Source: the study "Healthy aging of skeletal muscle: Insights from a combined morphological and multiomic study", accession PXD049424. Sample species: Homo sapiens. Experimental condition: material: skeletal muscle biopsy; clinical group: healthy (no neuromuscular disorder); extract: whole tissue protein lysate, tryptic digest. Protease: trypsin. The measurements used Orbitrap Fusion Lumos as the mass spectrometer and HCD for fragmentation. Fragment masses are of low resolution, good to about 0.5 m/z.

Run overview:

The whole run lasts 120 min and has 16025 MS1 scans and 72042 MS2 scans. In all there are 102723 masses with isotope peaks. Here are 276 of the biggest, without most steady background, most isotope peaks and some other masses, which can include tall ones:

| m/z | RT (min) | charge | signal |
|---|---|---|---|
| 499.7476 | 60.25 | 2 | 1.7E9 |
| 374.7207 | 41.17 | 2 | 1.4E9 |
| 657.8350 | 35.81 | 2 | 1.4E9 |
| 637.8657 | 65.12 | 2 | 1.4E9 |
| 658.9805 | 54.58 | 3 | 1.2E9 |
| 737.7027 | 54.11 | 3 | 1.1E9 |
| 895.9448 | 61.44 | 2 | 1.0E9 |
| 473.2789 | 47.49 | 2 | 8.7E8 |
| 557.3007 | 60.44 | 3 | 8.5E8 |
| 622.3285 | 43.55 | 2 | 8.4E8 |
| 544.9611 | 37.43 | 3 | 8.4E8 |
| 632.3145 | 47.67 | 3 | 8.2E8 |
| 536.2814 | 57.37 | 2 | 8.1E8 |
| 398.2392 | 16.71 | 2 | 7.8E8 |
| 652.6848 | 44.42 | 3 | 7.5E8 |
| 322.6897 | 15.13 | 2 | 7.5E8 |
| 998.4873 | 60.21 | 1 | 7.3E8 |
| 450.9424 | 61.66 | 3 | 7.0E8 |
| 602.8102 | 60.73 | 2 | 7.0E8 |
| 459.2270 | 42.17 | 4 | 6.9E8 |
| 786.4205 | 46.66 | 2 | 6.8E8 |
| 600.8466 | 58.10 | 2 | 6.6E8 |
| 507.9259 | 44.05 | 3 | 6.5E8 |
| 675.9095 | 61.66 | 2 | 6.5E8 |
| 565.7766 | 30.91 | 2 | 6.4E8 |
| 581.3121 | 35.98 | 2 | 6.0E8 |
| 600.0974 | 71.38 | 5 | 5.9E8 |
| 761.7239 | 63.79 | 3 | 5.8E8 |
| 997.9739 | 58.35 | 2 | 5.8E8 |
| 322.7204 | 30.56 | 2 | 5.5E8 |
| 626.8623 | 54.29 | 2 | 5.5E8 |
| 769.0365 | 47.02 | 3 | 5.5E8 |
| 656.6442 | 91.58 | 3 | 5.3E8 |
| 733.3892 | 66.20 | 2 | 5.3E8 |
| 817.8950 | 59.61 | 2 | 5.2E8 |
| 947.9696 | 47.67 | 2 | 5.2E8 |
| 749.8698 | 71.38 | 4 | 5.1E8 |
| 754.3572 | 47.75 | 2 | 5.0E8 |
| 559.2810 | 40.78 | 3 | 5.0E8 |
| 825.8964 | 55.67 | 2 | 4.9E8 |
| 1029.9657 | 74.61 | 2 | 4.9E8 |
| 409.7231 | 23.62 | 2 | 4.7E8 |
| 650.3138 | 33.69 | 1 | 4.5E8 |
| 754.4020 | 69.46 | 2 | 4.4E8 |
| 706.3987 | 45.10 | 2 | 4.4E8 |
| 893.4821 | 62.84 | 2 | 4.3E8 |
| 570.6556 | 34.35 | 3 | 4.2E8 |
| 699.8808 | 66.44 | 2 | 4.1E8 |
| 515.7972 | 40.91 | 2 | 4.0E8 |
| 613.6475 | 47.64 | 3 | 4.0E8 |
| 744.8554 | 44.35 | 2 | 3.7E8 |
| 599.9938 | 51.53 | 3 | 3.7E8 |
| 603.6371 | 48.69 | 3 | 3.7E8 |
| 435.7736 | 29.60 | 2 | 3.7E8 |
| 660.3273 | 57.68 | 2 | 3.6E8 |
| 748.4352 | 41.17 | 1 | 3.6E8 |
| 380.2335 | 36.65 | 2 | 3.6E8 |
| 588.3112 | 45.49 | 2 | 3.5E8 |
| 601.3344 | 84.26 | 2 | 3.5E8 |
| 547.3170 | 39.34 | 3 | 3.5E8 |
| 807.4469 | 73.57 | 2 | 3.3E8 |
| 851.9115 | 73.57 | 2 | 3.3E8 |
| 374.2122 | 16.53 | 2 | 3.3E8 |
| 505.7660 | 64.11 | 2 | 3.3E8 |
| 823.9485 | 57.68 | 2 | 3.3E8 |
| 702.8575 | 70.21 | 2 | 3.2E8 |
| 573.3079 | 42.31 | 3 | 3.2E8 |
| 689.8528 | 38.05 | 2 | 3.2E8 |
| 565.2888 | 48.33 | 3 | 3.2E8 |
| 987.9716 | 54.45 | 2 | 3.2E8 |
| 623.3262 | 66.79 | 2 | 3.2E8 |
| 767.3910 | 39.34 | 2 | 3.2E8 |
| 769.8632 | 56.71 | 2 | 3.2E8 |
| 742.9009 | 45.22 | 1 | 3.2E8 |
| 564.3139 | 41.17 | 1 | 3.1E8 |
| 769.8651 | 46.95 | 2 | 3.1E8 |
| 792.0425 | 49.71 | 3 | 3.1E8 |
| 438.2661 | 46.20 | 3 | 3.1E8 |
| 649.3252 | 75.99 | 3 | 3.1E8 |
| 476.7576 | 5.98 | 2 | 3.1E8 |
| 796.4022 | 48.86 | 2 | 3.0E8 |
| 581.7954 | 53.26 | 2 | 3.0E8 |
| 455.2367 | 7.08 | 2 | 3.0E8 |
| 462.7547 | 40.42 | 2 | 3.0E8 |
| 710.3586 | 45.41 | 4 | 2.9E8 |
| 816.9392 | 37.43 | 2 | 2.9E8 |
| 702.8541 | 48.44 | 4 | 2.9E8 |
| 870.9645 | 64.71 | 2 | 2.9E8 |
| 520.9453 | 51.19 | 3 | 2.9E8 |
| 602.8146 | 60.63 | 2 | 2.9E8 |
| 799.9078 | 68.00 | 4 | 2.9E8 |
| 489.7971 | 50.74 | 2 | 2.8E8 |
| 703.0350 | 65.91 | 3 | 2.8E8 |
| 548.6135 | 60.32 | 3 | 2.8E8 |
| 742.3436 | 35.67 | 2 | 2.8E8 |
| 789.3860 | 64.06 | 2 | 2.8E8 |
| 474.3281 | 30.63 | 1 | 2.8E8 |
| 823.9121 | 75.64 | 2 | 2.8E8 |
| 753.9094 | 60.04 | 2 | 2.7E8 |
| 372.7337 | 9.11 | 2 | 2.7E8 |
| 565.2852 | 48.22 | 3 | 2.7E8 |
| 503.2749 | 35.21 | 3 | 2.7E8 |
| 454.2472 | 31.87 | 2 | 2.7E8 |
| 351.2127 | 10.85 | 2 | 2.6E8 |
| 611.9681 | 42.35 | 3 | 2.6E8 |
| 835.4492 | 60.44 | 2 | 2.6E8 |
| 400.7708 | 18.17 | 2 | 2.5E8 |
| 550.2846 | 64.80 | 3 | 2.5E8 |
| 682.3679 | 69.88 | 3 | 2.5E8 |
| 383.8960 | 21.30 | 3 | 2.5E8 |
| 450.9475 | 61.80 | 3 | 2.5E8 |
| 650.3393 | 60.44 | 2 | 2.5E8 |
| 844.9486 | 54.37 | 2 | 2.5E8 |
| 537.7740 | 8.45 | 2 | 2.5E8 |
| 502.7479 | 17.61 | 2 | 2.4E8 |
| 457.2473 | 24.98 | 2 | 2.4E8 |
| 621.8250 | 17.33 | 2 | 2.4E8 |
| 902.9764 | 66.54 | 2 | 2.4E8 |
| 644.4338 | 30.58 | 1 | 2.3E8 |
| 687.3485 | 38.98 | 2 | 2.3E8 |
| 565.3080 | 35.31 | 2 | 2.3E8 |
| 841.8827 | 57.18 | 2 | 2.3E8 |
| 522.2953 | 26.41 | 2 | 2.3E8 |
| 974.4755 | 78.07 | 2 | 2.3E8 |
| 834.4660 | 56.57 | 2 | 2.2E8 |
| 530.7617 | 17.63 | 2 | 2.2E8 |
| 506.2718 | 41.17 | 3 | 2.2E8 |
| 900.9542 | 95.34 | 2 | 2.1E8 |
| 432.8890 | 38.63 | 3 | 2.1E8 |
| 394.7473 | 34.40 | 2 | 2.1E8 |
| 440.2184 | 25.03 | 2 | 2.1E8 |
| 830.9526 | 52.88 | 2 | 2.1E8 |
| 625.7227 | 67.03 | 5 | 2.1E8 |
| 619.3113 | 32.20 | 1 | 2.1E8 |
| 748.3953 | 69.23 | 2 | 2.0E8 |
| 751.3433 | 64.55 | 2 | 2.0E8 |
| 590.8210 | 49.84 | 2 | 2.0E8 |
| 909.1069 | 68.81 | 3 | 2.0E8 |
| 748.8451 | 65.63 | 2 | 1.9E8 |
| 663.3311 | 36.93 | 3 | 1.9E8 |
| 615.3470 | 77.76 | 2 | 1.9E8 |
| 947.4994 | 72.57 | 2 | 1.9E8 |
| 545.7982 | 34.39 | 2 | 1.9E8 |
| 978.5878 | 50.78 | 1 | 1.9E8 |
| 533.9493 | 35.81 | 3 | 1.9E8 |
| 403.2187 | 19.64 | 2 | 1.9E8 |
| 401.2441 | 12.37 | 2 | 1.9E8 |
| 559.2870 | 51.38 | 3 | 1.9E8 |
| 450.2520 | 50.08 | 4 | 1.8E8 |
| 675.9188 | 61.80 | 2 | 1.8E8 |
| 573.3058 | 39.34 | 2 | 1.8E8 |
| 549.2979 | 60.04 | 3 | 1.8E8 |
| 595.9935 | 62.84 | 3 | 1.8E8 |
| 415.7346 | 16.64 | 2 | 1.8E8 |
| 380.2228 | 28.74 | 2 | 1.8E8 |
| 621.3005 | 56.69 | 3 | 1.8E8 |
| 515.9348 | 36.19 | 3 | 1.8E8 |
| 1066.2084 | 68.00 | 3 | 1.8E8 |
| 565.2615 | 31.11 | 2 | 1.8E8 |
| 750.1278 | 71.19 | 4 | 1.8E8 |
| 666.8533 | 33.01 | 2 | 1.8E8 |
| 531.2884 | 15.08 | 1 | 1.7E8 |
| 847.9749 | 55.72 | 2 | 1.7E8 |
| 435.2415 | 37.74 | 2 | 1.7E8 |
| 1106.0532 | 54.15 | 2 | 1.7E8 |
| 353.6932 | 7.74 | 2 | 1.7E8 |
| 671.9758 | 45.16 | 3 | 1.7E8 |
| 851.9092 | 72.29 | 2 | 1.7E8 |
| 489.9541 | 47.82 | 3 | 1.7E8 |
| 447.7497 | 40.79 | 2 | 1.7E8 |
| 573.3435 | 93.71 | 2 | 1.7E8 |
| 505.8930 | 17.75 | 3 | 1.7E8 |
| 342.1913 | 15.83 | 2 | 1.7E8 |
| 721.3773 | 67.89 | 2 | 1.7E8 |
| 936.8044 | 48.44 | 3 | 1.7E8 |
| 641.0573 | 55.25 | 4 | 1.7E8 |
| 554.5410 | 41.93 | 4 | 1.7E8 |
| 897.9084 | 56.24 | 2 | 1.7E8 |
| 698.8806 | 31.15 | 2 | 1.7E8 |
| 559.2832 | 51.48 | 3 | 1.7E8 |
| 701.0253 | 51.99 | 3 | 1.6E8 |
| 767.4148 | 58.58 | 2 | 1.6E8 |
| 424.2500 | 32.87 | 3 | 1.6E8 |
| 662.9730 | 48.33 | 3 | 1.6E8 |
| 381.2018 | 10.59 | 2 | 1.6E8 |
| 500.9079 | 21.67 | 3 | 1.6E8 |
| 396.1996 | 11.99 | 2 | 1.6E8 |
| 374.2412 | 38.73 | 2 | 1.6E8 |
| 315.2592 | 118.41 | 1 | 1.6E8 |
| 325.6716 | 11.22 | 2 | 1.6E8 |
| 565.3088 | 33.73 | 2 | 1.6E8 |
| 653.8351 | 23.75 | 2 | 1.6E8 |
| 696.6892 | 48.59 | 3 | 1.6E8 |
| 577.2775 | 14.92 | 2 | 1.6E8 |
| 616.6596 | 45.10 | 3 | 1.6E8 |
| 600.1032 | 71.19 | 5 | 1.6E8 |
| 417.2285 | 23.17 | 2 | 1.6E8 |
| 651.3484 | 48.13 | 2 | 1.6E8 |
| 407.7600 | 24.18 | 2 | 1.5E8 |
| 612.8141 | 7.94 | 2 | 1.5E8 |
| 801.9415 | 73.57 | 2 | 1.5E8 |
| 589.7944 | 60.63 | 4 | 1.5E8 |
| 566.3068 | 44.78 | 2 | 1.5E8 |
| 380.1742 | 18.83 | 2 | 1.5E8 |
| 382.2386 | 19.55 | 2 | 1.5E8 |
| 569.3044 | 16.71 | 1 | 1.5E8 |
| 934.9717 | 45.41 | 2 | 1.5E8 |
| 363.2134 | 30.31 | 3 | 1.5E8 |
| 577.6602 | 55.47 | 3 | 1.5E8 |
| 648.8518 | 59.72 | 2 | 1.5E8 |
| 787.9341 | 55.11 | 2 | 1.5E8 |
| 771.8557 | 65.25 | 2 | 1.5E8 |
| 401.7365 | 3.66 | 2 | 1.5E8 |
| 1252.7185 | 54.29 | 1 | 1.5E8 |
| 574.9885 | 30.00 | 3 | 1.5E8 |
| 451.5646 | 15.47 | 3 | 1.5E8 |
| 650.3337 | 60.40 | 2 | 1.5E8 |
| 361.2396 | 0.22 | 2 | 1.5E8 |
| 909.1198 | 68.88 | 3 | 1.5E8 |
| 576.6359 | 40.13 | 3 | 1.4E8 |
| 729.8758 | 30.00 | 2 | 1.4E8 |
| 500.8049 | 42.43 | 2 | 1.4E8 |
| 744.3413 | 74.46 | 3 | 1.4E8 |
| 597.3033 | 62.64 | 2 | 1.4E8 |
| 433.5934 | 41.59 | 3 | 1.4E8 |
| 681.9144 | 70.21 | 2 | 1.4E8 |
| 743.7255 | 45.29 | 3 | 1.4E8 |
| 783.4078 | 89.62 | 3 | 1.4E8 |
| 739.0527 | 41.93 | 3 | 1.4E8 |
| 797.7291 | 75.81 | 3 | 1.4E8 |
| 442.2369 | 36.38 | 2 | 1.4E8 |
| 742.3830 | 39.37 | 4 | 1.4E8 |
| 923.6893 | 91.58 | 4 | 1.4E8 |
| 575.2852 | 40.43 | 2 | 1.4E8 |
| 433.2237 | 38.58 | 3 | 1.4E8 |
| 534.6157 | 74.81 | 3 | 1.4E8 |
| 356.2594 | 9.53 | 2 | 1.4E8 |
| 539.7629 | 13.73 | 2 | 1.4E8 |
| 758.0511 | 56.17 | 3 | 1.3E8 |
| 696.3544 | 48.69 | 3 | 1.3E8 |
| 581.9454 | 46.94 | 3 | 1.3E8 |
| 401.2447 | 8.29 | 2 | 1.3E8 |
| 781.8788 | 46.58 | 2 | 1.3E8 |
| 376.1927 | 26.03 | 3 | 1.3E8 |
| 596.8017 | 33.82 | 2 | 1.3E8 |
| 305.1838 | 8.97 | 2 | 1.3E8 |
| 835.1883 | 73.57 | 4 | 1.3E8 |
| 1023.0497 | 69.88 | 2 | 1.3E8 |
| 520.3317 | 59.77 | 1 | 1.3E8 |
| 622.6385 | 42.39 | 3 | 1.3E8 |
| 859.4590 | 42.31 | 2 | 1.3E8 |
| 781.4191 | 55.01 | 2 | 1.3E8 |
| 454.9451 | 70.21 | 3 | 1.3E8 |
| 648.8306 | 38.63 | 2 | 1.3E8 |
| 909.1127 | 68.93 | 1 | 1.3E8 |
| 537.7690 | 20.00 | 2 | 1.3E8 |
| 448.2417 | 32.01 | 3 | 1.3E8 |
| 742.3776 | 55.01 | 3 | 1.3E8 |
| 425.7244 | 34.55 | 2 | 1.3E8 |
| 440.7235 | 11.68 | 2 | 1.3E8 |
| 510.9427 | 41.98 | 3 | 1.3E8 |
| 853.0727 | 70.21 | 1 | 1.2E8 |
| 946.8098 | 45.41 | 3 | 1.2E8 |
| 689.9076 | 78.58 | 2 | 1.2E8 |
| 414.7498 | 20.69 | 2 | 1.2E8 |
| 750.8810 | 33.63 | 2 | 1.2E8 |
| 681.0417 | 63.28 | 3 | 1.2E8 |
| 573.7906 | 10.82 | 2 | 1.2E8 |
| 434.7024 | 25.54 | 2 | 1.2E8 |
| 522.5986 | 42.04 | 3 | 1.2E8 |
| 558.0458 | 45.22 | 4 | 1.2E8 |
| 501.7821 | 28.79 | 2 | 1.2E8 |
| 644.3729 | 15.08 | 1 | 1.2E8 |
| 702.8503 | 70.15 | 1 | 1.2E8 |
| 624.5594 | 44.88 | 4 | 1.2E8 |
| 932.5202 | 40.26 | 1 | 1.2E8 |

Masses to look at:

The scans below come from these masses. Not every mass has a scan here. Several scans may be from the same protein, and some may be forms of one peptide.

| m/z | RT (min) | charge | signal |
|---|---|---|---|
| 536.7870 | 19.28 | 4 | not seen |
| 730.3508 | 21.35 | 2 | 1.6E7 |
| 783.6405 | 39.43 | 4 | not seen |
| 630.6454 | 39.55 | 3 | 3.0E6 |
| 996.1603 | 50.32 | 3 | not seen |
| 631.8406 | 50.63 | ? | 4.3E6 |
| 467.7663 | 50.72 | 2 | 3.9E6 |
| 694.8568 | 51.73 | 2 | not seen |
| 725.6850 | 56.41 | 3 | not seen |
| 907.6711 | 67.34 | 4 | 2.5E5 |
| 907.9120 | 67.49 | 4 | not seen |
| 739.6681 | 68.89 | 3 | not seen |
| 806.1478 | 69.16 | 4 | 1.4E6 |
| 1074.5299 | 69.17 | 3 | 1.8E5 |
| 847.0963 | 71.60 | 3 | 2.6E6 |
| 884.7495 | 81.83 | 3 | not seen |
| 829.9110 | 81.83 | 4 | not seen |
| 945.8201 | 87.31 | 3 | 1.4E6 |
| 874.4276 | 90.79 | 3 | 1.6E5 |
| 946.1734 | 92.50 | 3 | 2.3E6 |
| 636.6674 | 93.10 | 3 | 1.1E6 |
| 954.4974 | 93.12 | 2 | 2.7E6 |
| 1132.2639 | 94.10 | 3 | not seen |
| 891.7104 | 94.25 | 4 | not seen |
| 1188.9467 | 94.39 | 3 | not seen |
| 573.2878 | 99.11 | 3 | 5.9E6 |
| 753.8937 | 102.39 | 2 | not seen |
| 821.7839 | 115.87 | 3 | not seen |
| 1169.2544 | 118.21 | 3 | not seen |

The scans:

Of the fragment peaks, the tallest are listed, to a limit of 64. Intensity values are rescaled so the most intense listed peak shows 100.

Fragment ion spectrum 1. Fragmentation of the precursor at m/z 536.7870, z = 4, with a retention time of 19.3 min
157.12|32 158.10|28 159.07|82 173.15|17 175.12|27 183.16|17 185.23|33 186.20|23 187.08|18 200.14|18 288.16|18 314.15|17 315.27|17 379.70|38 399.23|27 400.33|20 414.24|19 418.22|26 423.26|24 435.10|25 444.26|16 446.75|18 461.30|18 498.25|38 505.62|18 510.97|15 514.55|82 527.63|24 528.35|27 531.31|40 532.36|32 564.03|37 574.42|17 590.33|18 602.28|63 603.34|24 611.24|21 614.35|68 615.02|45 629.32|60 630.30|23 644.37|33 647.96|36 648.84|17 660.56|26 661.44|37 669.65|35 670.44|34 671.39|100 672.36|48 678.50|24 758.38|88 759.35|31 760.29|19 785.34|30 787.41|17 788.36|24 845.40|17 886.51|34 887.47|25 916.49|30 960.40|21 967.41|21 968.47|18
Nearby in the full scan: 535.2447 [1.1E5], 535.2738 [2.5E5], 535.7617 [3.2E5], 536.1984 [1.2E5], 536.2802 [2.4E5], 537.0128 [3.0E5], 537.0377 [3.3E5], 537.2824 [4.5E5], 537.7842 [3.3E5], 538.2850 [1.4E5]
Sequences that fit: {"KVGTSEWQTVNNKPIQGTR with an M+1 precursor": "99%"}
Peak labels: 175.12 = y1 | 461.30 = y4 | 574.42 = y5 | 671.39 = y6 | 514.55 = y9(2+) | 564.03 = y10(2+) | 614.35 = y11(2+) | 678.50 = y12(2+) | 602.28 = b6 | 788.36 = b7 | 916.49 = b8 | 785.34 = b14(2+) | 157.12 = y1-H2O | 315.27 = y3-H2O | 444.26 = y4-NH3 | 200.14 = a2 | 159.07 = imm(W) | 603.34 = b6+i | 672.36 = y6+i

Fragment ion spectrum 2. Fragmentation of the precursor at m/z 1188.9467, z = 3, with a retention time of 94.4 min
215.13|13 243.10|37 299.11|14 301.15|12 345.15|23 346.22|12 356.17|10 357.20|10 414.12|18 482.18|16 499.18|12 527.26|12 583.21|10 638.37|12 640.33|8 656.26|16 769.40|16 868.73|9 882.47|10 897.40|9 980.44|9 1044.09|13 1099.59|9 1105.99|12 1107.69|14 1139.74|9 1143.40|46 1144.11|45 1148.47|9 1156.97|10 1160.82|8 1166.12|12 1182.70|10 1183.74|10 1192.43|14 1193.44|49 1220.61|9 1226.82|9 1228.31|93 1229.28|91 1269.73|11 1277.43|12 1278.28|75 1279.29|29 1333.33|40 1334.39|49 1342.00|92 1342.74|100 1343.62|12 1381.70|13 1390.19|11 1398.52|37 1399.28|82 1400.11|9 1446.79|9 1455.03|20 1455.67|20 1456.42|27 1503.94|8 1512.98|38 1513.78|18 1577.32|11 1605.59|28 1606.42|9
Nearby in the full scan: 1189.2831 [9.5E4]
Sequences that fit: {"LEIGQDLIQVAVAQYADTVRPEFYFN(+0.98)THPTK": "70%", "LEIGQDLIQVAVAQYADTVRPEFYFNTHPTK with an M+1 precursor": "5%"}
The 1 Da shift has two readings: isotope or deamidation.
Peak labels under the best match: 345.15 = y3 | 482.18 = y4 | 583.21 = y5 | 1381.70 = y11 | 1044.09 = y17(2+) | 1143.40 = y19(2+) | 1193.44 = y20(2+) | 1228.31 = y21(2+) | 1278.28 = y22(2+) | 1342.00 = y23(2+) | 1398.52 = y24(2+) | 1455.67 = y25(2+) | 1512.98 = y26(2+) | 1605.59 = y28(2+) | 243.10 = b2 | 356.17 = b3 | 656.26 = b6 | 769.40 = b7 | 882.47 = b8 | 640.33 = b12(2+) | 1333.33 = y23-H2O(2+) | 1503.94 = y26-H2O(2+) | 215.13 = a2

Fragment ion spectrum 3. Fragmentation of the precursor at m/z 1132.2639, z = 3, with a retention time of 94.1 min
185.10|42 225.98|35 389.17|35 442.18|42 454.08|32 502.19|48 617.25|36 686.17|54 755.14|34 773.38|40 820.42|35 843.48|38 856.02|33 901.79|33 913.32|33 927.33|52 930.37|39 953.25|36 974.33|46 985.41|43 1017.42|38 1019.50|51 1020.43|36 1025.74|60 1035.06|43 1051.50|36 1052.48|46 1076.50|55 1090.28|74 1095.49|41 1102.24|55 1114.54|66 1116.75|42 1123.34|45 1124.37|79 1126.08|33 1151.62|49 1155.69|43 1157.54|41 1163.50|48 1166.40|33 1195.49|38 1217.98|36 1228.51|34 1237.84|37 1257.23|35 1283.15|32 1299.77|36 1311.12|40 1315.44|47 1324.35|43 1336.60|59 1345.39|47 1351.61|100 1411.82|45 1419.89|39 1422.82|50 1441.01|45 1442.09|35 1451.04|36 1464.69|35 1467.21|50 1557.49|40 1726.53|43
Sequences that fit: no peptide assigned

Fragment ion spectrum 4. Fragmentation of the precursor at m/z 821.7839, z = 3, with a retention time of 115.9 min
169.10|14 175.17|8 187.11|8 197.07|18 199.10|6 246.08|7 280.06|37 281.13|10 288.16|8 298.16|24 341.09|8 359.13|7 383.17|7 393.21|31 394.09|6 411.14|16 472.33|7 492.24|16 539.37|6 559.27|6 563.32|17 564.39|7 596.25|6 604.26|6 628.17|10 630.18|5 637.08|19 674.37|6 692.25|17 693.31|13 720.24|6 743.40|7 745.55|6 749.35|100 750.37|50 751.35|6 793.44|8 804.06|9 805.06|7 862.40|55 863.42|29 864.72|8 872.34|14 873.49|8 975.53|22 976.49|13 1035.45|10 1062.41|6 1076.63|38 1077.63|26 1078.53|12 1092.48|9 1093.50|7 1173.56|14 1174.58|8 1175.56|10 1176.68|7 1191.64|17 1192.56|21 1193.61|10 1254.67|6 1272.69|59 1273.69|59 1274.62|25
Sequences that fit: {"WTAISALEYGVPVTLIGEAVFAR": "99%"}
Peak labels: 175.17 = y1 | 246.08 = y2 | 393.21 = y3 | 197.07 = y3(2+) | 492.24 = y4 | 563.32 = y5 | 692.25 = y6 | 749.35 = y7 | 862.40 = y8 | 975.53 = y9 | 1076.63 = y10 | 1175.56 = y11 | 1272.69 = y12 | 637.08 = y12(2+) | 288.16 = b2 | 359.13 = b3 | 472.33 = b4 | 559.27 = b5 | 280.06 = b5(2+) | 630.18 = b6 | 743.40 = b7 | 872.34 = b8 | 1035.45 = b9 | 1092.48 = b10 | 1191.64 = b11 | 596.25 = b11(2+) | 674.37 = y6-H2O | 1254.67 = y12-H2O | 341.09 = b3-H2O | 1173.56 = b11-H2O | 394.09 = y3+i | 564.39 = y5+i | 750.37 = y7+i | 863.42 = y8+i | 873.49 = b8+i | 976.49 = y9+i | 1077.63 = y10+i | 1093.50 = b10+i | 1174.58 = b11-H2O+i | 1176.68 = y11+i | 1273.69 = y12+i

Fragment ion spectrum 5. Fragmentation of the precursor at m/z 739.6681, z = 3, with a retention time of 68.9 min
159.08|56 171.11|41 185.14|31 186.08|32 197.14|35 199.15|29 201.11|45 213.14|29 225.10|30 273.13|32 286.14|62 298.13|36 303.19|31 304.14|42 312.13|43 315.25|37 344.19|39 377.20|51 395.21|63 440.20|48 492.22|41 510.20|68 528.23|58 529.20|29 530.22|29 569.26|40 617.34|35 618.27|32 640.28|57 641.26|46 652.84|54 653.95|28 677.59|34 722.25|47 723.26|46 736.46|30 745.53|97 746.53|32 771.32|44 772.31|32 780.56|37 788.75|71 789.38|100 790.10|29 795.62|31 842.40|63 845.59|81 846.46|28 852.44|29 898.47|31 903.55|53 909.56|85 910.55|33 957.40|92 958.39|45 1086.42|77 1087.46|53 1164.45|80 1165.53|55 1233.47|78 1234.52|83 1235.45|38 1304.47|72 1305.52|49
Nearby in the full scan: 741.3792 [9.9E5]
Sequences that fit: {"(-17.03)-QLSTDLSGQAFEDAMAEHQR": "99%"}
Peak labels: 303.19 = y2 | 440.20 = y3 | 569.26 = y4 | 640.28 = y5 | 771.32 = y6 | 842.40 = y7 | 957.40 = y8 | 1086.42 = y9 | 1233.47 = y10 | 617.34 = y10(2+) | 1304.47 = y11 | 652.84 = y11(2+) | 745.53 = y13(2+) | 788.75 = y14(2+) | 845.59 = y15(2+) | 225.10 = b2 | 312.13 = b3 | 528.23 = b5 | 736.46 = y13-H2O(2+) | 510.20 = b5-H2O | 197.14 = a2 | 958.39 = y8+i | 1087.46 = y9+i | 1305.52 = y11+i

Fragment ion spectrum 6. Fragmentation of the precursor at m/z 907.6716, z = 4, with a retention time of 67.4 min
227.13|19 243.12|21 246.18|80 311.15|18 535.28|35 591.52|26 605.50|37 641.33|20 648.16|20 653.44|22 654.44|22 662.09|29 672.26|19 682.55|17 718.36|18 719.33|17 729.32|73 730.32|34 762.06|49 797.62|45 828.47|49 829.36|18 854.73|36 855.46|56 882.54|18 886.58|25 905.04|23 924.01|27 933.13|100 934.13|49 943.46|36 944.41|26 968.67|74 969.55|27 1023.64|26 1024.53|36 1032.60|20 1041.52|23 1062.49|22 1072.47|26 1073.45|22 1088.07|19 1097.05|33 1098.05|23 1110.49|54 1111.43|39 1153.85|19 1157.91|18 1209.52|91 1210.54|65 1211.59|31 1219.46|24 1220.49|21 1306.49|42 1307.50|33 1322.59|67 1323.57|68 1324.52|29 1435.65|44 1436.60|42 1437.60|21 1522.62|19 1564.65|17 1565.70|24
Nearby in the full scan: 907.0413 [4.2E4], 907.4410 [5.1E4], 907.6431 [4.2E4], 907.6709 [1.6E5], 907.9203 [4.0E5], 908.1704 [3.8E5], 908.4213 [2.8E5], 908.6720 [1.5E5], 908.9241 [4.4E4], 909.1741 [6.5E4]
Sequences that fit: {"FLNEHPGGEEVLLEQAGVDASESFEDVGHSSDAR": "99%"}
Peak labels: 246.18 = y2 | 535.28 = y5 | 672.26 = y6 | 729.32 = y7 | 828.47 = y8 | 943.46 = y9 | 1072.47 = y10 | 1219.46 = y11 | 1306.49 = y12 | 1435.65 = y13 | 1522.62 = y14 | 762.06 = y14(2+) | 797.62 = y15(2+) | 933.13 = y18(2+) | 968.67 = y19(2+) | 1032.60 = y20(2+) | 1153.85 = y22(2+) | 641.33 = b5 | 1110.49 = b10 | 1209.52 = b11 | 605.50 = b11(2+) | 1322.59 = b12 | 662.09 = b12(2+) | 1564.65 = b14 | 882.54 = b16(2+) | 924.01 = y18-H2O(2+) | 1023.64 = y20-H2O(2+) | 243.12 = b2-H2O | 718.36 = b13(2+) or y13(2+) | 1088.07 = b21-H2O(2+) or y21-H2O(2+) | 1097.05 = y21(2+) or b21(2+) | 730.32 = y7+i | 829.36 = y8+i | 944.41 = y9+i | 1073.45 = y10+i | 1111.43 = b10+i | 1210.54 = b11+i | 1220.49 = y11+i | 1307.50 = y12+i | 1436.60 = y13+i

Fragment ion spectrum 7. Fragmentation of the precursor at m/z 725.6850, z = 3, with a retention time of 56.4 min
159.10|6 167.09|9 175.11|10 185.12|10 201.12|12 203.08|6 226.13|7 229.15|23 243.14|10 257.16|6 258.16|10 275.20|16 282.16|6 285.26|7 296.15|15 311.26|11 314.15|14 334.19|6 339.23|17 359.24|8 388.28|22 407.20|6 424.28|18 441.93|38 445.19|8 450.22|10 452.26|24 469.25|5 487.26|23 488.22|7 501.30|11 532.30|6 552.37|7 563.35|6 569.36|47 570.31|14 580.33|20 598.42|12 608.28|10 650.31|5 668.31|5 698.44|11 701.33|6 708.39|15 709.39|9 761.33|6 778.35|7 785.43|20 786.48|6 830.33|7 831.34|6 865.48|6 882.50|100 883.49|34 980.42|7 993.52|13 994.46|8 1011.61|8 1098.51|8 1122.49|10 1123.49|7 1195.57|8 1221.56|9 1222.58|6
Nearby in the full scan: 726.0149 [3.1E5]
Sequences that fit: {"AMNQYGLSDPSEPSEPIALR": "99%"}
Peak labels: 175.11 = y1 | 359.24 = y3 | 569.36 = y5 | 285.26 = y5(2+) | 698.44 = y6 | 785.43 = y7 | 882.50 = y8 | 441.93 = y8(2+) | 1011.61 = y9 | 1098.51 = y10 | 1195.57 = y11 | 598.42 = y11(2+) | 203.08 = b2 | 445.19 = b4 | 608.28 = b5 | 778.35 = b7 | 980.42 = b9 | 552.37 = y5-NH3 | 993.52 = y9-H2O | 185.12 = b2-H2O | 761.33 = b7-NH3 | 570.31 = y5+i | 786.48 = y7+i | 883.49 = y8+i | 994.46 = y9-H2O+i

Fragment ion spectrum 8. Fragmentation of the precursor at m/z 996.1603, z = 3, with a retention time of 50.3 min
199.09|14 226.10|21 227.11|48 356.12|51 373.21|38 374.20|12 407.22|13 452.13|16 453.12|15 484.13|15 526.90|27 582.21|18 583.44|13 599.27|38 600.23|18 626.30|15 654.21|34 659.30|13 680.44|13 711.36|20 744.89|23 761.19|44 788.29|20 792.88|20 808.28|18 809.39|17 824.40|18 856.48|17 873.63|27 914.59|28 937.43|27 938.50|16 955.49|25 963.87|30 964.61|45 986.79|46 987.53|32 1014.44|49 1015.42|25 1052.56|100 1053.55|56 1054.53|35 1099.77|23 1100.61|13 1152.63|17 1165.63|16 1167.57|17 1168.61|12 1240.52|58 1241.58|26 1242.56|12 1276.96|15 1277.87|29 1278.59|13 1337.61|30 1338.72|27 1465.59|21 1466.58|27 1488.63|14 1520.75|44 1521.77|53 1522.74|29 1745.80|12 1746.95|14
Sequences that fit: unassigned

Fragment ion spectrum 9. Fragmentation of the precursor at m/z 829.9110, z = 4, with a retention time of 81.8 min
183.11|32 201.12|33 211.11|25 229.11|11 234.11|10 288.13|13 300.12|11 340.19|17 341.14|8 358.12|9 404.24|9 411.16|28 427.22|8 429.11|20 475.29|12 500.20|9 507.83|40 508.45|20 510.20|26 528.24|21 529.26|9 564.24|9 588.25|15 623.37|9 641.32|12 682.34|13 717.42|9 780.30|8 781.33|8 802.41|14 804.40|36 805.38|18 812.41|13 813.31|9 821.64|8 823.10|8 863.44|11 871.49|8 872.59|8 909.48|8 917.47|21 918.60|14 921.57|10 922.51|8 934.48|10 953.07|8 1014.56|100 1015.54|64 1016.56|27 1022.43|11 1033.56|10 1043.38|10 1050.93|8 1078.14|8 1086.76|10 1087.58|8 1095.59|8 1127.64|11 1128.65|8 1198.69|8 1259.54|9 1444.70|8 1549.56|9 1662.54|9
Sequences that fit: {"EVEAVIPDHC(+305.07)IFASNTSALPISEIAAVSK": "75%"}
Peak labels: 234.11 = y2 | 404.24 = y4 | 475.29 = y5 | 588.25 = y6 | 717.42 = y7 | 804.40 = y8 | 917.47 = y9 | 1014.56 = y10 | 507.83 = y10(2+) | 1127.64 = y11 | 564.24 = y11(2+) | 1198.69 = y12 | 1444.70 = y25(2+) | 229.11 = b2 | 358.12 = b3 | 429.11 = b4 | 528.24 = b5 | 641.32 = b6 | 427.22 = b8(2+) | 1095.59 = b18(2+) | 211.11 = b2-H2O | 340.19 = b3-H2O | 411.16 = b4-H2O | 510.20 = b5-H2O | 623.37 = b6-H2O | 1050.93 = b17-H2O(2+) | 201.12 = a2 | 500.20 = a5 | 529.26 = b5+i | 805.38 = y8+i | 918.60 = y9+i | 1015.54 = y10+i | 1128.65 = y11+i

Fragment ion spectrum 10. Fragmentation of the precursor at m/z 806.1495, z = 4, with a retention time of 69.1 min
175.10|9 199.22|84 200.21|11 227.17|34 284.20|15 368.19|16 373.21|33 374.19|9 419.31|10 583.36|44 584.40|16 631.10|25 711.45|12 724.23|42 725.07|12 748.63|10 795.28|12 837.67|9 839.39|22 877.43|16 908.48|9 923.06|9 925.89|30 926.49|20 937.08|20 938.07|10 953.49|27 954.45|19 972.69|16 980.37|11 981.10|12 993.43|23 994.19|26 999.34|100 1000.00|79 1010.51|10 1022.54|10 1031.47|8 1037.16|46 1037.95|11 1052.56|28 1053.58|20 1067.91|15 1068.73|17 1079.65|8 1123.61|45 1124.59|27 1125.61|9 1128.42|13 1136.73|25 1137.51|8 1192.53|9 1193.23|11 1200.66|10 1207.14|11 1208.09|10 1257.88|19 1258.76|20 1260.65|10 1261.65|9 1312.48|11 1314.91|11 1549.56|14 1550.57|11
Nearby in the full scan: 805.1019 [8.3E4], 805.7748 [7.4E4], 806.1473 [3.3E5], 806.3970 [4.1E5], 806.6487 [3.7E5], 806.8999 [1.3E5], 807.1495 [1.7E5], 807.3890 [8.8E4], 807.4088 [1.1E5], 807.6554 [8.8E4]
Sequences that fit: {"ILGYFLDQHDSEELDWHAVNQQPIPTR": "99%"}
Peak labels: 175.10 = y1 | 373.21 = y3 | 583.36 = y5 | 711.45 = y6 | 839.39 = y7 | 953.49 = y8 | 1052.56 = y9 | 1123.61 = y10 | 1260.65 = y11 | 631.10 = y11(2+) | 1010.51 = y17(2+) | 1067.91 = y18(2+) | 1136.73 = y19(2+) | 1200.66 = y20(2+) | 1314.91 = y22(2+) | 925.89 = y23(3+) | 980.37 = y24(3+) | 999.34 = y25(3+) | 1037.16 = y26(3+) | 227.17 = b2 | 284.20 = b3 | 199.22 = a2 | 724.23 = b18(3+) or y12(2+) | 374.19 = y3+i | 584.40 = y5+i | 954.45 = y8+i | 1053.58 = y9+i | 1124.59 = y10+i

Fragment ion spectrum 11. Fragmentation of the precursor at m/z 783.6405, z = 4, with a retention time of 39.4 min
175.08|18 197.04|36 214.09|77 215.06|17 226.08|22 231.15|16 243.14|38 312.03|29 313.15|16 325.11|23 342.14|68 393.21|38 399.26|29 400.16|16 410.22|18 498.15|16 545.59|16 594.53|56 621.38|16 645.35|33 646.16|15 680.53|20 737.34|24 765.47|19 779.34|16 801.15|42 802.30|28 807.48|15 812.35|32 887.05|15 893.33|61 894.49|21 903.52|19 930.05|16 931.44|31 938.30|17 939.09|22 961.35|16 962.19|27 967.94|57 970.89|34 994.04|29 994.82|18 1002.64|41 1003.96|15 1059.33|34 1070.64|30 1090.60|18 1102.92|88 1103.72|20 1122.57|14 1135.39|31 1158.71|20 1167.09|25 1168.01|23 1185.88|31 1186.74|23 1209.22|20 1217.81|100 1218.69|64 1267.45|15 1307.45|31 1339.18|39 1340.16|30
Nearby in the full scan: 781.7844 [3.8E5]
Sequences that fit: {"VNQIGSVTESLQAC(+47.98)KLAQANGWGVMVSHR": "75%"}
Peak labels: 175.08 = y1 | 312.03 = y2 | 399.26 = y3 | 498.15 = y4 | 393.21 = y7(2+) | 938.30 = y17(2+) | 1002.64 = y18(2+) | 1059.33 = y19(2+) | 1102.92 = y20(2+) | 1167.09 = y21(2+) | 1217.81 = y22(2+) | 812.35 = y22(3+) | 1267.45 = y23(2+) | 1339.18 = y25(2+) | 893.33 = y25(3+) | 214.09 = b2 | 342.14 = b3 | 197.04 = b2-NH3 | 325.11 = b3-NH3 | 779.34 = p-H2O(4+)

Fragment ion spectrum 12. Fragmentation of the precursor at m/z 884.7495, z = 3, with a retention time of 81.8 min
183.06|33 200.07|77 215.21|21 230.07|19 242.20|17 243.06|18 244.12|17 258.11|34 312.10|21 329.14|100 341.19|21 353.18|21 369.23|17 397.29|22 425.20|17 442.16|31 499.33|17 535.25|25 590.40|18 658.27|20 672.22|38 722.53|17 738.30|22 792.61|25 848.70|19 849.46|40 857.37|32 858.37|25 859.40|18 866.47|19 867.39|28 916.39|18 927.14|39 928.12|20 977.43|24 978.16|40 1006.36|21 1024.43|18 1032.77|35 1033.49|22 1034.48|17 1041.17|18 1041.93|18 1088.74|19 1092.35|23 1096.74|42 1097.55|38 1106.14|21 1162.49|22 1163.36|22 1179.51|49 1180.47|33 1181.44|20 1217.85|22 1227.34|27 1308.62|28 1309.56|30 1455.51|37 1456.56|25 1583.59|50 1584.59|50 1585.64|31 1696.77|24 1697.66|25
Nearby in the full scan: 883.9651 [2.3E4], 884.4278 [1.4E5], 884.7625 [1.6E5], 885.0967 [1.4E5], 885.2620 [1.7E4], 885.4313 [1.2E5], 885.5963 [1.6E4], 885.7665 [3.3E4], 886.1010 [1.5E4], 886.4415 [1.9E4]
Sequences that fit: {"AQELQQ(+0.98)TGVLGAFESSFWHMQEK": "70%", "AQELQ(+0.98)QTGVLGAFESSFWHMQEK": "20%"}
Positional isomers that this scan does not fully resolve.
Peak labels under the best match: 535.25 = y4 | 672.22 = y5 | 858.37 = y6 | 1092.35 = y8 | 1179.51 = y9 | 1308.62 = y10 | 1455.51 = y11 | 1583.59 = y13 | 792.61 = y13(2+) | 1696.77 = y14 | 848.70 = y14(2+) | 927.14 = y16(2+) | 977.43 = y17(2+) | 1106.14 = y19(2+) | 1227.34 = y21(2+) | 200.07 = b2 | 329.14 = b3 | 442.16 = b4 | 857.37 = b8 | 258.11 = y2-H2O | 183.06 = b2-NH3 | 312.10 = b3-NH3 | 425.20 = b4-NH3 | 590.40 = y9(2+) or b12-H2O(2+) | 1162.49 = y20(2+) or y9-NH3 | 859.40 = y6+i | 1180.47 = y9+i | 1456.56 = y11+i | 1584.59 = y13+i | 1697.66 = y14+i

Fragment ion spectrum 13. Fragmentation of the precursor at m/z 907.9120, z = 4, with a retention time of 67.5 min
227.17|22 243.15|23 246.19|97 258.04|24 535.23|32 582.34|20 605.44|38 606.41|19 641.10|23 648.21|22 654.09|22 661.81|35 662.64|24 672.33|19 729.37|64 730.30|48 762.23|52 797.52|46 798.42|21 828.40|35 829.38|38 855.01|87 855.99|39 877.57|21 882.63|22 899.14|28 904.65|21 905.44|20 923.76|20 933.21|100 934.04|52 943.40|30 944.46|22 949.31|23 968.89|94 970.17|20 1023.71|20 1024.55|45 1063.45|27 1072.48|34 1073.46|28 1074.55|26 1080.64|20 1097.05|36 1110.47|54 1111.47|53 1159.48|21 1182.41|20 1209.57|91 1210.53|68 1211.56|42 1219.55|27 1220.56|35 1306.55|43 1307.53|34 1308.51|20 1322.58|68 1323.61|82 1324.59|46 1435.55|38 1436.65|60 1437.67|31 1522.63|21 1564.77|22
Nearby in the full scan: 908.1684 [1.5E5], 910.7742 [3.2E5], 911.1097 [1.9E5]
Sequences that fit: {"FLNEHPGGEEVLLEQ(+0.98)AGVDASESFEDVGHSSDAR": "30%", "FLNEHPGGEEVLLEQAGVDASESFEDVGHSSDAR with an M+1 precursor": "15%"}
The 1 Da shift has two readings: isotope or deamidation.
Peak labels under the best match: 246.19 = y2 | 535.23 = y5 | 672.33 = y6 | 729.37 = y7 | 828.40 = y8 | 943.40 = y9 | 1072.48 = y10 | 1219.55 = y11 | 1306.55 = y12 | 1435.55 = y13 | 1522.63 = y14 | 797.52 = y15(2+) | 855.01 = y16(2+) | 904.65 = y17(2+) | 933.21 = y18(2+) | 968.89 = y19(2+) | 1110.47 = b10 | 1209.57 = b11 | 605.44 = b11(2+) | 1322.58 = b12 | 661.81 = b12(2+) | 1564.77 = b14 | 243.15 = b2-H2O | 944.46 = y9+i | 1073.46 = y10+i | 1307.53 = y12+i

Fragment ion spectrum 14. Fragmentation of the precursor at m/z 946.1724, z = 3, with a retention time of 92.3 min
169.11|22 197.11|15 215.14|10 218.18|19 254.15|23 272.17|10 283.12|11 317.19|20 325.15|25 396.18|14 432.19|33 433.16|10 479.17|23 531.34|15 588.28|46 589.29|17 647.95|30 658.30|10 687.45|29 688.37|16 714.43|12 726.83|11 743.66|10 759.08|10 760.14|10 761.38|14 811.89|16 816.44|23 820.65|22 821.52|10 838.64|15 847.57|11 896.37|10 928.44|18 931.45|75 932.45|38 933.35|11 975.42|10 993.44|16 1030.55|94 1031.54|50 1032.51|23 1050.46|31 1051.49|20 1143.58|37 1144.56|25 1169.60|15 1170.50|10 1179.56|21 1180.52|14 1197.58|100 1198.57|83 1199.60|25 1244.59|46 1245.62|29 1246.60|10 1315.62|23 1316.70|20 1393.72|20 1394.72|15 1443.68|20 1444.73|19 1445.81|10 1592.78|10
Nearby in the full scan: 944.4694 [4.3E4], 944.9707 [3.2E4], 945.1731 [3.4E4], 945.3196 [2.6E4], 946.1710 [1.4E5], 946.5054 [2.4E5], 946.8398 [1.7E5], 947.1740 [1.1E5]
Sequences that fit: {"KLDSLTTSFGFPVGAATLVDEVGVDVAK": "99%"}
Peak labels: 218.18 = y2 | 317.19 = y3 | 432.19 = y4 | 531.34 = y5 | 588.28 = y6 | 687.45 = y7 | 816.44 = y8 | 931.45 = y9 | 1030.55 = y10 | 1143.58 = y11 | 1244.59 = y12 | 1315.62 = y13 | 1443.68 = y15 | 820.65 = y17(2+) | 658.30 = b6 | 993.44 = b9 | 1050.46 = b10 | 1197.58 = b11 | 647.95 = b12(2+) | 1393.72 = b13 | 761.38 = b15(2+) | 1592.78 = b16 | 847.57 = b17(2+) | 975.42 = b9-H2O | 1179.56 = b11-H2O | 838.64 = b17-H2O(2+) | 1169.60 = a11 | 433.16 = y4+i | 589.29 = y6+i | 688.37 = y7+i | 932.45 = y9+i | 1031.54 = y10+i | 1051.49 = b10+i | 1144.56 = y11+i | 1198.57 = b11+i | 1245.62 = y12+i | 1316.70 = y13+i | 1394.72 = b13+i | 1444.73 = y15+i

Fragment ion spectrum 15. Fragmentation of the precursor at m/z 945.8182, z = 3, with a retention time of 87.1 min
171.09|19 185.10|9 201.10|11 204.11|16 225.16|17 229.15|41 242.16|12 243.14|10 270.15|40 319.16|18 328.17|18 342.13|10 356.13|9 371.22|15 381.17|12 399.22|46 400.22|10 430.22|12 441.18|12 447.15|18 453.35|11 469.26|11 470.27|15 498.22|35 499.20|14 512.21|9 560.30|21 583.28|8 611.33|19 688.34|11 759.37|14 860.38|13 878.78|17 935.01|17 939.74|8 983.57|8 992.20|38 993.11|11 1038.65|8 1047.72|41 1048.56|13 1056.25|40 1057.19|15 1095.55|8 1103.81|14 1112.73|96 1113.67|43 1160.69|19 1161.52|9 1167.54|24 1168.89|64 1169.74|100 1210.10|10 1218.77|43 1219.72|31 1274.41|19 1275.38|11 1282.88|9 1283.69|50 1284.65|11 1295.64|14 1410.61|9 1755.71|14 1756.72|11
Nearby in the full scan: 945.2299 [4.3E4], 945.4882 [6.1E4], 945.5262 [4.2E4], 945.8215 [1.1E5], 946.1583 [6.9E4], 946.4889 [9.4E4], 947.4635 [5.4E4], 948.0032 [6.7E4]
Sequences that fit: {"GLVEVIIQNLSEEDKGSYTAQLQDGK with an M+1 precursor": "80%"}
Peak labels: 204.11 = y2 | 319.16 = y3 | 447.15 = y4 | 560.30 = y5 | 688.34 = y6 | 759.37 = y7 | 860.38 = y8 | 512.21 = y9(2+) | 1167.54 = y11 | 1295.64 = y12 | 1410.61 = y13 | 1755.71 = y16 | 878.78 = y16(2+) | 935.01 = y17(2+) | 992.20 = y18(2+) | 1056.25 = y19(2+) | 1112.73 = y20(2+) | 1168.89 = y21(2+) | 1218.77 = y22(2+) | 171.09 = b2 | 270.15 = b3 | 399.22 = b4 | 498.22 = b5 | 611.33 = b6 | 1038.65 = b19(2+) | 381.17 = b4-H2O | 242.16 = a3 | 371.22 = a4 | 470.27 = a5 | 1210.10 = y22-NH3(2+) or y22-H2O(2+) | 939.74 = p-H2O(3+) | 400.22 = b4+i | 499.20 = b5+i | 1756.72 = y16+i

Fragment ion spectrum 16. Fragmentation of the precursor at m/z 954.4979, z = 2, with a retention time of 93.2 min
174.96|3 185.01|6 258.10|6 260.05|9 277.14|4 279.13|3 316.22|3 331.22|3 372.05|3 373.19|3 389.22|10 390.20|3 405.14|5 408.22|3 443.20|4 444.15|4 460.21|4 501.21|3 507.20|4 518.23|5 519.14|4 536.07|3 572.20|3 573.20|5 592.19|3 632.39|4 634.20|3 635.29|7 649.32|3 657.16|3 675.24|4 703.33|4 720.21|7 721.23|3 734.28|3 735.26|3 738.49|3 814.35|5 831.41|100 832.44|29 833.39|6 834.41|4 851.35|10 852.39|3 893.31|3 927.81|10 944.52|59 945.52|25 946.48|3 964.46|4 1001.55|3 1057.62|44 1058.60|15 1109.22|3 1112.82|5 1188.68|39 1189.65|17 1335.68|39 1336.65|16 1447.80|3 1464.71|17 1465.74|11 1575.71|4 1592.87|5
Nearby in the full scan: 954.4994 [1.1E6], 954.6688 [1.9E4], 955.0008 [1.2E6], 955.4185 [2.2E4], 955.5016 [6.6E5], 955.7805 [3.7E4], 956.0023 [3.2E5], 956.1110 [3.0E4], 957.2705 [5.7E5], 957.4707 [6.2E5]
Sequences that fit: {"LAMQEFMILPVGAANFR": "99%"}
Peak labels: 174.96 = y1 | 507.20 = y4 | 635.29 = y6 | 734.28 = y7 | 831.41 = y8 | 944.52 = y9 | 1057.62 = y10 | 1188.68 = y11 | 1335.68 = y12 | 1464.71 = y13 | 1592.87 = y14 | 185.01 = b2 | 316.22 = b3 | 444.15 = b4 | 573.20 = b5 | 720.21 = b6 | 851.35 = b7 | 964.46 = b8 | 814.35 = y8-NH3 | 1447.80 = y13-NH3 | 1575.71 = y14-NH3 | 703.33 = b6-NH3 | 721.23 = b6+i | 832.44 = y8+i | 852.39 = b7+i | 1058.60 = y10+i | 1189.65 = y11+i | 1336.65 = y12+i | 1465.74 = y13+i

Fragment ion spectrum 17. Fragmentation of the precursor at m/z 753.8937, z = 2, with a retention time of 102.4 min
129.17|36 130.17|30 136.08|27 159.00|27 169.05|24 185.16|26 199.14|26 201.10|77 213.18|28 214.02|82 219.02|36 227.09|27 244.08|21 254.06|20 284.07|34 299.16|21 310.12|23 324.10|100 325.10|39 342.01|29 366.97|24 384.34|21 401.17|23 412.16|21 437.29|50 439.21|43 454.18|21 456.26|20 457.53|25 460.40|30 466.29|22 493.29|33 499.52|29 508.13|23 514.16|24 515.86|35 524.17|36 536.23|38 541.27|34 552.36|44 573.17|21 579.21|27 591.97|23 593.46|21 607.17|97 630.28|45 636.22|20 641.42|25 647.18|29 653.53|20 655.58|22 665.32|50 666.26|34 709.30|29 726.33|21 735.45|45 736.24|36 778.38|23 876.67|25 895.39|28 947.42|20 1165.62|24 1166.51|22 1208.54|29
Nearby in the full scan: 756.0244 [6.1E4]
Sequences that fit: {"(+27.99)-NAQPLLLVGPEGAEA": "90%"}
Peak labels: 219.02 = y2 | 573.17 = y6 | 630.28 = y7 | 1165.62 = y12 | 214.02 = b2 | 342.01 = b3 | 439.21 = b4 | 552.36 = b5 | 665.32 = b6 | 778.38 = b7 | 201.10 = y2-H2O | 324.10 = b3-H2O | 1166.51 = y12+i

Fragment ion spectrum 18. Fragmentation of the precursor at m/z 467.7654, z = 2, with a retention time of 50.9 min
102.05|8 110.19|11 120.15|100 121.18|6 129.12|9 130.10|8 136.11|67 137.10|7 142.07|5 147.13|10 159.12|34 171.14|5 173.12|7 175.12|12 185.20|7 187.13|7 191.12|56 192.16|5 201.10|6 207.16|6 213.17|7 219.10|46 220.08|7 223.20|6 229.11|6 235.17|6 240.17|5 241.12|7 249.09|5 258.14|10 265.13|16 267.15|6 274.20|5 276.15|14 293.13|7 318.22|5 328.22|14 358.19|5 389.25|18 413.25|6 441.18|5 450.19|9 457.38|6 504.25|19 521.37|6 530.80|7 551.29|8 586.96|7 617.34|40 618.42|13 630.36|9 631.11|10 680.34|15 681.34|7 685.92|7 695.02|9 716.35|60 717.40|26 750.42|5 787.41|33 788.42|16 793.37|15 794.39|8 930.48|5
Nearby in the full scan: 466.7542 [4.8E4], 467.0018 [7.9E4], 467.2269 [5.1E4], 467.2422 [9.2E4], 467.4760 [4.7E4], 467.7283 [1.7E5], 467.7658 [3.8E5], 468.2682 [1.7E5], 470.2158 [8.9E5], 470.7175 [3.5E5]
Sequences that fit: {"FAVLDLEK": "99%"}
Peak labels: 147.13 = y1 | 276.15 = y2 | 389.25 = y3 | 504.25 = y4 | 617.34 = y5 | 716.35 = y6 | 787.41 = y7 | 219.10 = b2 | 318.22 = b3 | 788.42 = b7 | 129.12 = y1-H2O | 258.14 = y2-H2O | 201.10 = b2-H2O | 413.25 = b4-H2O | 191.12 = a2 | 618.42 = y5+i | 717.40 = y6+i

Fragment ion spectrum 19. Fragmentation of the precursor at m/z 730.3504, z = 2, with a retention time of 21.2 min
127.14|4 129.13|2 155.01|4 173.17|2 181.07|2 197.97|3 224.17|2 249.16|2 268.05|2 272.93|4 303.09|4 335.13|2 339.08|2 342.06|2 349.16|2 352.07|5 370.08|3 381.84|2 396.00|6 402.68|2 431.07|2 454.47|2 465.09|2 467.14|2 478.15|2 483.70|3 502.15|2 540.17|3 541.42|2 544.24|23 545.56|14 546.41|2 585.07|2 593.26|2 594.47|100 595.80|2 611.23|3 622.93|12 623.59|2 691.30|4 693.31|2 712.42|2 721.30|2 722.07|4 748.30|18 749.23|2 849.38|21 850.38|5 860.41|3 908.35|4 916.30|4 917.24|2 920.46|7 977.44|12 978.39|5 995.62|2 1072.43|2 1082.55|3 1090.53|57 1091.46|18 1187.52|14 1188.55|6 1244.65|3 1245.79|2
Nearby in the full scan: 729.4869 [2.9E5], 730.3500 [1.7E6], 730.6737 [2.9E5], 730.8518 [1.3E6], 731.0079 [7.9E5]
Sequences that fit: none found

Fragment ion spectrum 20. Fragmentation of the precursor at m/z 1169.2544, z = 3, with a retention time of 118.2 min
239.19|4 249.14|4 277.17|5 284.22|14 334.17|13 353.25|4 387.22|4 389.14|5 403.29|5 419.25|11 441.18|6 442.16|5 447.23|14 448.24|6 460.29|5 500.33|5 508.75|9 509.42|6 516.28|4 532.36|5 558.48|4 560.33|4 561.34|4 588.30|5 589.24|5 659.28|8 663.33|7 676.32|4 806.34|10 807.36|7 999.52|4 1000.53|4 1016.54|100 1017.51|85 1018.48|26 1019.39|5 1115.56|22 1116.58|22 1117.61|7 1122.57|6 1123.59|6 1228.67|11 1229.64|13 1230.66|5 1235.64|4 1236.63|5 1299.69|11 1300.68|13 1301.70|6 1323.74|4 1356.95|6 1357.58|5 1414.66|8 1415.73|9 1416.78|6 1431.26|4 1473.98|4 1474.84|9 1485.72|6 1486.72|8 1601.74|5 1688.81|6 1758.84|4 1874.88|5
Sequences that fit: {"IGLYLSFGDGVLSFYDASDADALVPLFAFHER": "99%"}
Peak labels: 441.18 = y3 | 588.30 = y4 | 659.28 = y5 | 806.34 = y6 | 460.29 = y7(2+) | 1016.54 = y8 | 508.75 = y8(2+) | 1115.56 = y9 | 558.48 = y9(2+) | 1228.67 = y10 | 1299.69 = y11 | 1414.66 = y12 | 1485.72 = y13 | 1758.84 = y16 | 284.22 = b3 | 447.23 = b4 | 560.33 = b5 | 1122.57 = b11 | 1235.64 = b12 | 1601.74 = b30(2+) | 999.52 = y8-NH3 | 1236.63 = b24-H2O(2+) | 419.25 = a4 | 532.36 = a5

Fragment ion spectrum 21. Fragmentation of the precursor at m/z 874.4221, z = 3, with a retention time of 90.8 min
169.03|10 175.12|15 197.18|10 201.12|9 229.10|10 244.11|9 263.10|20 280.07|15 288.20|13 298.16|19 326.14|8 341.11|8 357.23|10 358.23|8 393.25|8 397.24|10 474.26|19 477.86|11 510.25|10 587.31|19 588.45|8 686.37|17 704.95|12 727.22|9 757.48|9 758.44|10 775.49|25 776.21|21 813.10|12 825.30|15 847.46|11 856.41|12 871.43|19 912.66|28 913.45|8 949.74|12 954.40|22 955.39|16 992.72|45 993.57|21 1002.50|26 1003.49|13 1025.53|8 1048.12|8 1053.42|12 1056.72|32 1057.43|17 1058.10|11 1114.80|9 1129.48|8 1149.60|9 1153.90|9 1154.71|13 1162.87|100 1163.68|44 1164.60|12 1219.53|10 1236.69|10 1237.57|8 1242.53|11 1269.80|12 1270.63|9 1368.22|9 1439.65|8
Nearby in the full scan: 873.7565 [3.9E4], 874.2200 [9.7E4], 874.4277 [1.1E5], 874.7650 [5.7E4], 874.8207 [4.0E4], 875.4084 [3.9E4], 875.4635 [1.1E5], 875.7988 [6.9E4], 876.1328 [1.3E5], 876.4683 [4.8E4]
Sequences that fit: no confident match

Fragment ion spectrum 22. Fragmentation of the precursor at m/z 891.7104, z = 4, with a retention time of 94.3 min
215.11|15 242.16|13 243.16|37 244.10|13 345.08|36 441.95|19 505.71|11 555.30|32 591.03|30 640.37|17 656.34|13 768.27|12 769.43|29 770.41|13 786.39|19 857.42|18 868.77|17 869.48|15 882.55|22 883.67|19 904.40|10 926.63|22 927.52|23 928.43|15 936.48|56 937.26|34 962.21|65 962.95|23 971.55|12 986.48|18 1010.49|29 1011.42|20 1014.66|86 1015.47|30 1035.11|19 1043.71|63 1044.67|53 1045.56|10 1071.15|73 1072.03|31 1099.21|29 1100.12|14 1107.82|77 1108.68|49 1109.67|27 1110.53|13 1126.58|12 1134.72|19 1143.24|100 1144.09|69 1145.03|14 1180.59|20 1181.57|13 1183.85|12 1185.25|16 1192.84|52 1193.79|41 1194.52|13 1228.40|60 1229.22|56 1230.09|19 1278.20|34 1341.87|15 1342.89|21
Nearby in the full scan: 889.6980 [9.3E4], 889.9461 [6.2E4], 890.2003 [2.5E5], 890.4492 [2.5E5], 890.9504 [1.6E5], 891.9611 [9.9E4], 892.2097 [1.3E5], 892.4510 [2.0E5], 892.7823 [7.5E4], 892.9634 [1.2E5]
Sequences that fit: {"LEIGQDLIQVAVAQYADTVRPEFYFNTHPTK": "90%"}
Peak labels: 345.08 = y3 | 926.63 = y15(2+) | 962.21 = y16(2+) | 1043.71 = y17(2+) | 1107.82 = y18(2+) | 1143.24 = y19(2+) | 1192.84 = y20(2+) | 1228.40 = y21(2+) | 1341.87 = y23(2+) | 243.16 = b2 | 656.34 = b6 | 769.43 = b7 | 882.55 = b8 | 1010.49 = b9 | 1180.59 = b11 | 857.42 = b16(2+) | 1014.66 = b19(2+) | 215.11 = a2 | 770.41 = b7+i | 1011.42 = b9+i | 1181.57 = b11+i

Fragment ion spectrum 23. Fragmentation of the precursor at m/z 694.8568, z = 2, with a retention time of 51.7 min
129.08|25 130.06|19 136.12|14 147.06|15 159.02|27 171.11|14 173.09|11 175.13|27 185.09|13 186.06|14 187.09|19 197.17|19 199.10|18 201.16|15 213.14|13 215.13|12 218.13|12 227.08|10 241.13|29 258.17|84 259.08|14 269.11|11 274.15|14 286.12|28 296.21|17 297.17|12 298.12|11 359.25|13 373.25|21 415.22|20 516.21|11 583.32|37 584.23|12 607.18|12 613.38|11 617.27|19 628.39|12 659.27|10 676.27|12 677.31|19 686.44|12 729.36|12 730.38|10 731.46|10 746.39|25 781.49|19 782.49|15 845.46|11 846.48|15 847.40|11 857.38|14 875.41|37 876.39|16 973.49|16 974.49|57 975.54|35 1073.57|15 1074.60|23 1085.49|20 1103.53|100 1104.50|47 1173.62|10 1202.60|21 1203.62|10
Sequences that fit: {"WVEVEETIEVR": "99%"}
Peak labels: 175.13 = y1 | 274.15 = y2 | 516.21 = y4 | 617.27 = y5 | 746.39 = y6 | 875.41 = y7 | 974.49 = y8 | 1103.53 = y9 | 1202.60 = y10 | 286.12 = b2 | 415.22 = b3 | 729.36 = y6-NH3 | 857.38 = y7-H2O | 1085.49 = y9-H2O | 258.17 = a2 | 876.39 = y7+i | 975.54 = y8+i | 1104.50 = y9+i | 1203.62 = y10+i

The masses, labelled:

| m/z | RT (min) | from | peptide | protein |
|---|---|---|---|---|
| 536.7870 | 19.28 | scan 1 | KVGTSEWQTVNNKPIQGTR with an M+1 precursor | MYOM3 |
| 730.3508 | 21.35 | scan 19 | unlabelled | - |
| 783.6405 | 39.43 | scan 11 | VNQIGSVTESLQAC(+47.98)KLAQANGWGVMVSHR (uncertain) | ENO1, if the peptide is right |
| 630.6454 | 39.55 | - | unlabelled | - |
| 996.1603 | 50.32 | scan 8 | unlabelled | - |
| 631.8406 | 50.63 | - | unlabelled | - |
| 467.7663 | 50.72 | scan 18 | FAVLDLEK | MYOM3 |
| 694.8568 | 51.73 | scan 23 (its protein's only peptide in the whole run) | WVEVEETIEVR | OBSCN (rests on one peptide) |
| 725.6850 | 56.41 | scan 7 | AMNQYGLSDPSEPSEPIALR | MYOM3 |
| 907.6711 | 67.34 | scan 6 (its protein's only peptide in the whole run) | FLNEHPGGEEVLLEQAGVDASESFEDVGHSSDAR | CYB5B (rests on one peptide) |
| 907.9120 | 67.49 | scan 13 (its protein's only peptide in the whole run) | FLNEHPGGEEVLLEQ(+0.98)AGVDASESFEDVGHSSDAR (only a guess) | CYB5B, if the peptide is right (rests on one peptide) |
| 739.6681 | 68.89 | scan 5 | (-17.03)-QLSTDLSGQAFEDAMAEHQR | MYOM3 |
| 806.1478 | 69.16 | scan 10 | ILGYFLDQHDSEELDWHAVNQQPIPTR | MYOM3 |
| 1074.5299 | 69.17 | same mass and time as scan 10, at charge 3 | ILGYFLDQHDSEELDWHAVNQQPIPTR | MYOM3 |
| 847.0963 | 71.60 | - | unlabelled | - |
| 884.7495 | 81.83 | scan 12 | AQELQQ(+0.98)TGVLGAFESSFWHMQEK (site uncertain) | LAMB2 |
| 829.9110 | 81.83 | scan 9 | EVEAVIPDHC(+305.07)IFASNTSALPISEIAAVSK (uncertain) | HADHA, if the peptide is right |
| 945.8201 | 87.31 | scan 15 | GLVEVIIQNLSEEDKGSYTAQLQDGK with an M+1 precursor (uncertain) | MYOM3, if the peptide is right |
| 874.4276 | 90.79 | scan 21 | unlabelled | - |
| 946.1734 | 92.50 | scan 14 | KLDSLTTSFGFPVGAATLVDEVGVDVAK | HADHA |
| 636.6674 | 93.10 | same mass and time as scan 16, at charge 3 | LAMQEFMILPVGAANFR | ENO1 |
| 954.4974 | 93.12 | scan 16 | LAMQEFMILPVGAANFR | ENO1 |
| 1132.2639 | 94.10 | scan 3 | unlabelled | - |
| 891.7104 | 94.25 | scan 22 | LEIGQDLIQVAVAQYADTVRPEFYFNTHPTK | COL6A3 |
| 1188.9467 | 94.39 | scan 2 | LEIGQDLIQVAVAQYADTVRPEFYFN(+0.98)THPTK (uncertain) | COL6A3, if the peptide is right |
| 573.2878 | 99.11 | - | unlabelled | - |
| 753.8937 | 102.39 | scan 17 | (+27.99)-NAQPLLLVGPEGAEA | TRIM72 |
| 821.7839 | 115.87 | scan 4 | WTAISALEYGVPVTLIGEAVFAR | PGD |
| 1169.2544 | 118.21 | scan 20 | IGLYLSFGDGVLSFYDASDADALVPLFAFHER | TRIM72 |

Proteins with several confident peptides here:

- Scans 1, 5, 7, 10 and 18: 5 peptides of Myomesin-3 (MYOM3, Q5VTT5). These scans cover residues 560-567, 577-596, 639-657, 731-757 and 1303-1322 of its 1437 residues. Scan 15 may belong here too.
- Scans 17 and 20: 2 peptides of Tripartite motif-containing protein 72 (TRIM72, Q6ZMU5). These scans cover residues 413-444 and 463-477 of its 477 residues.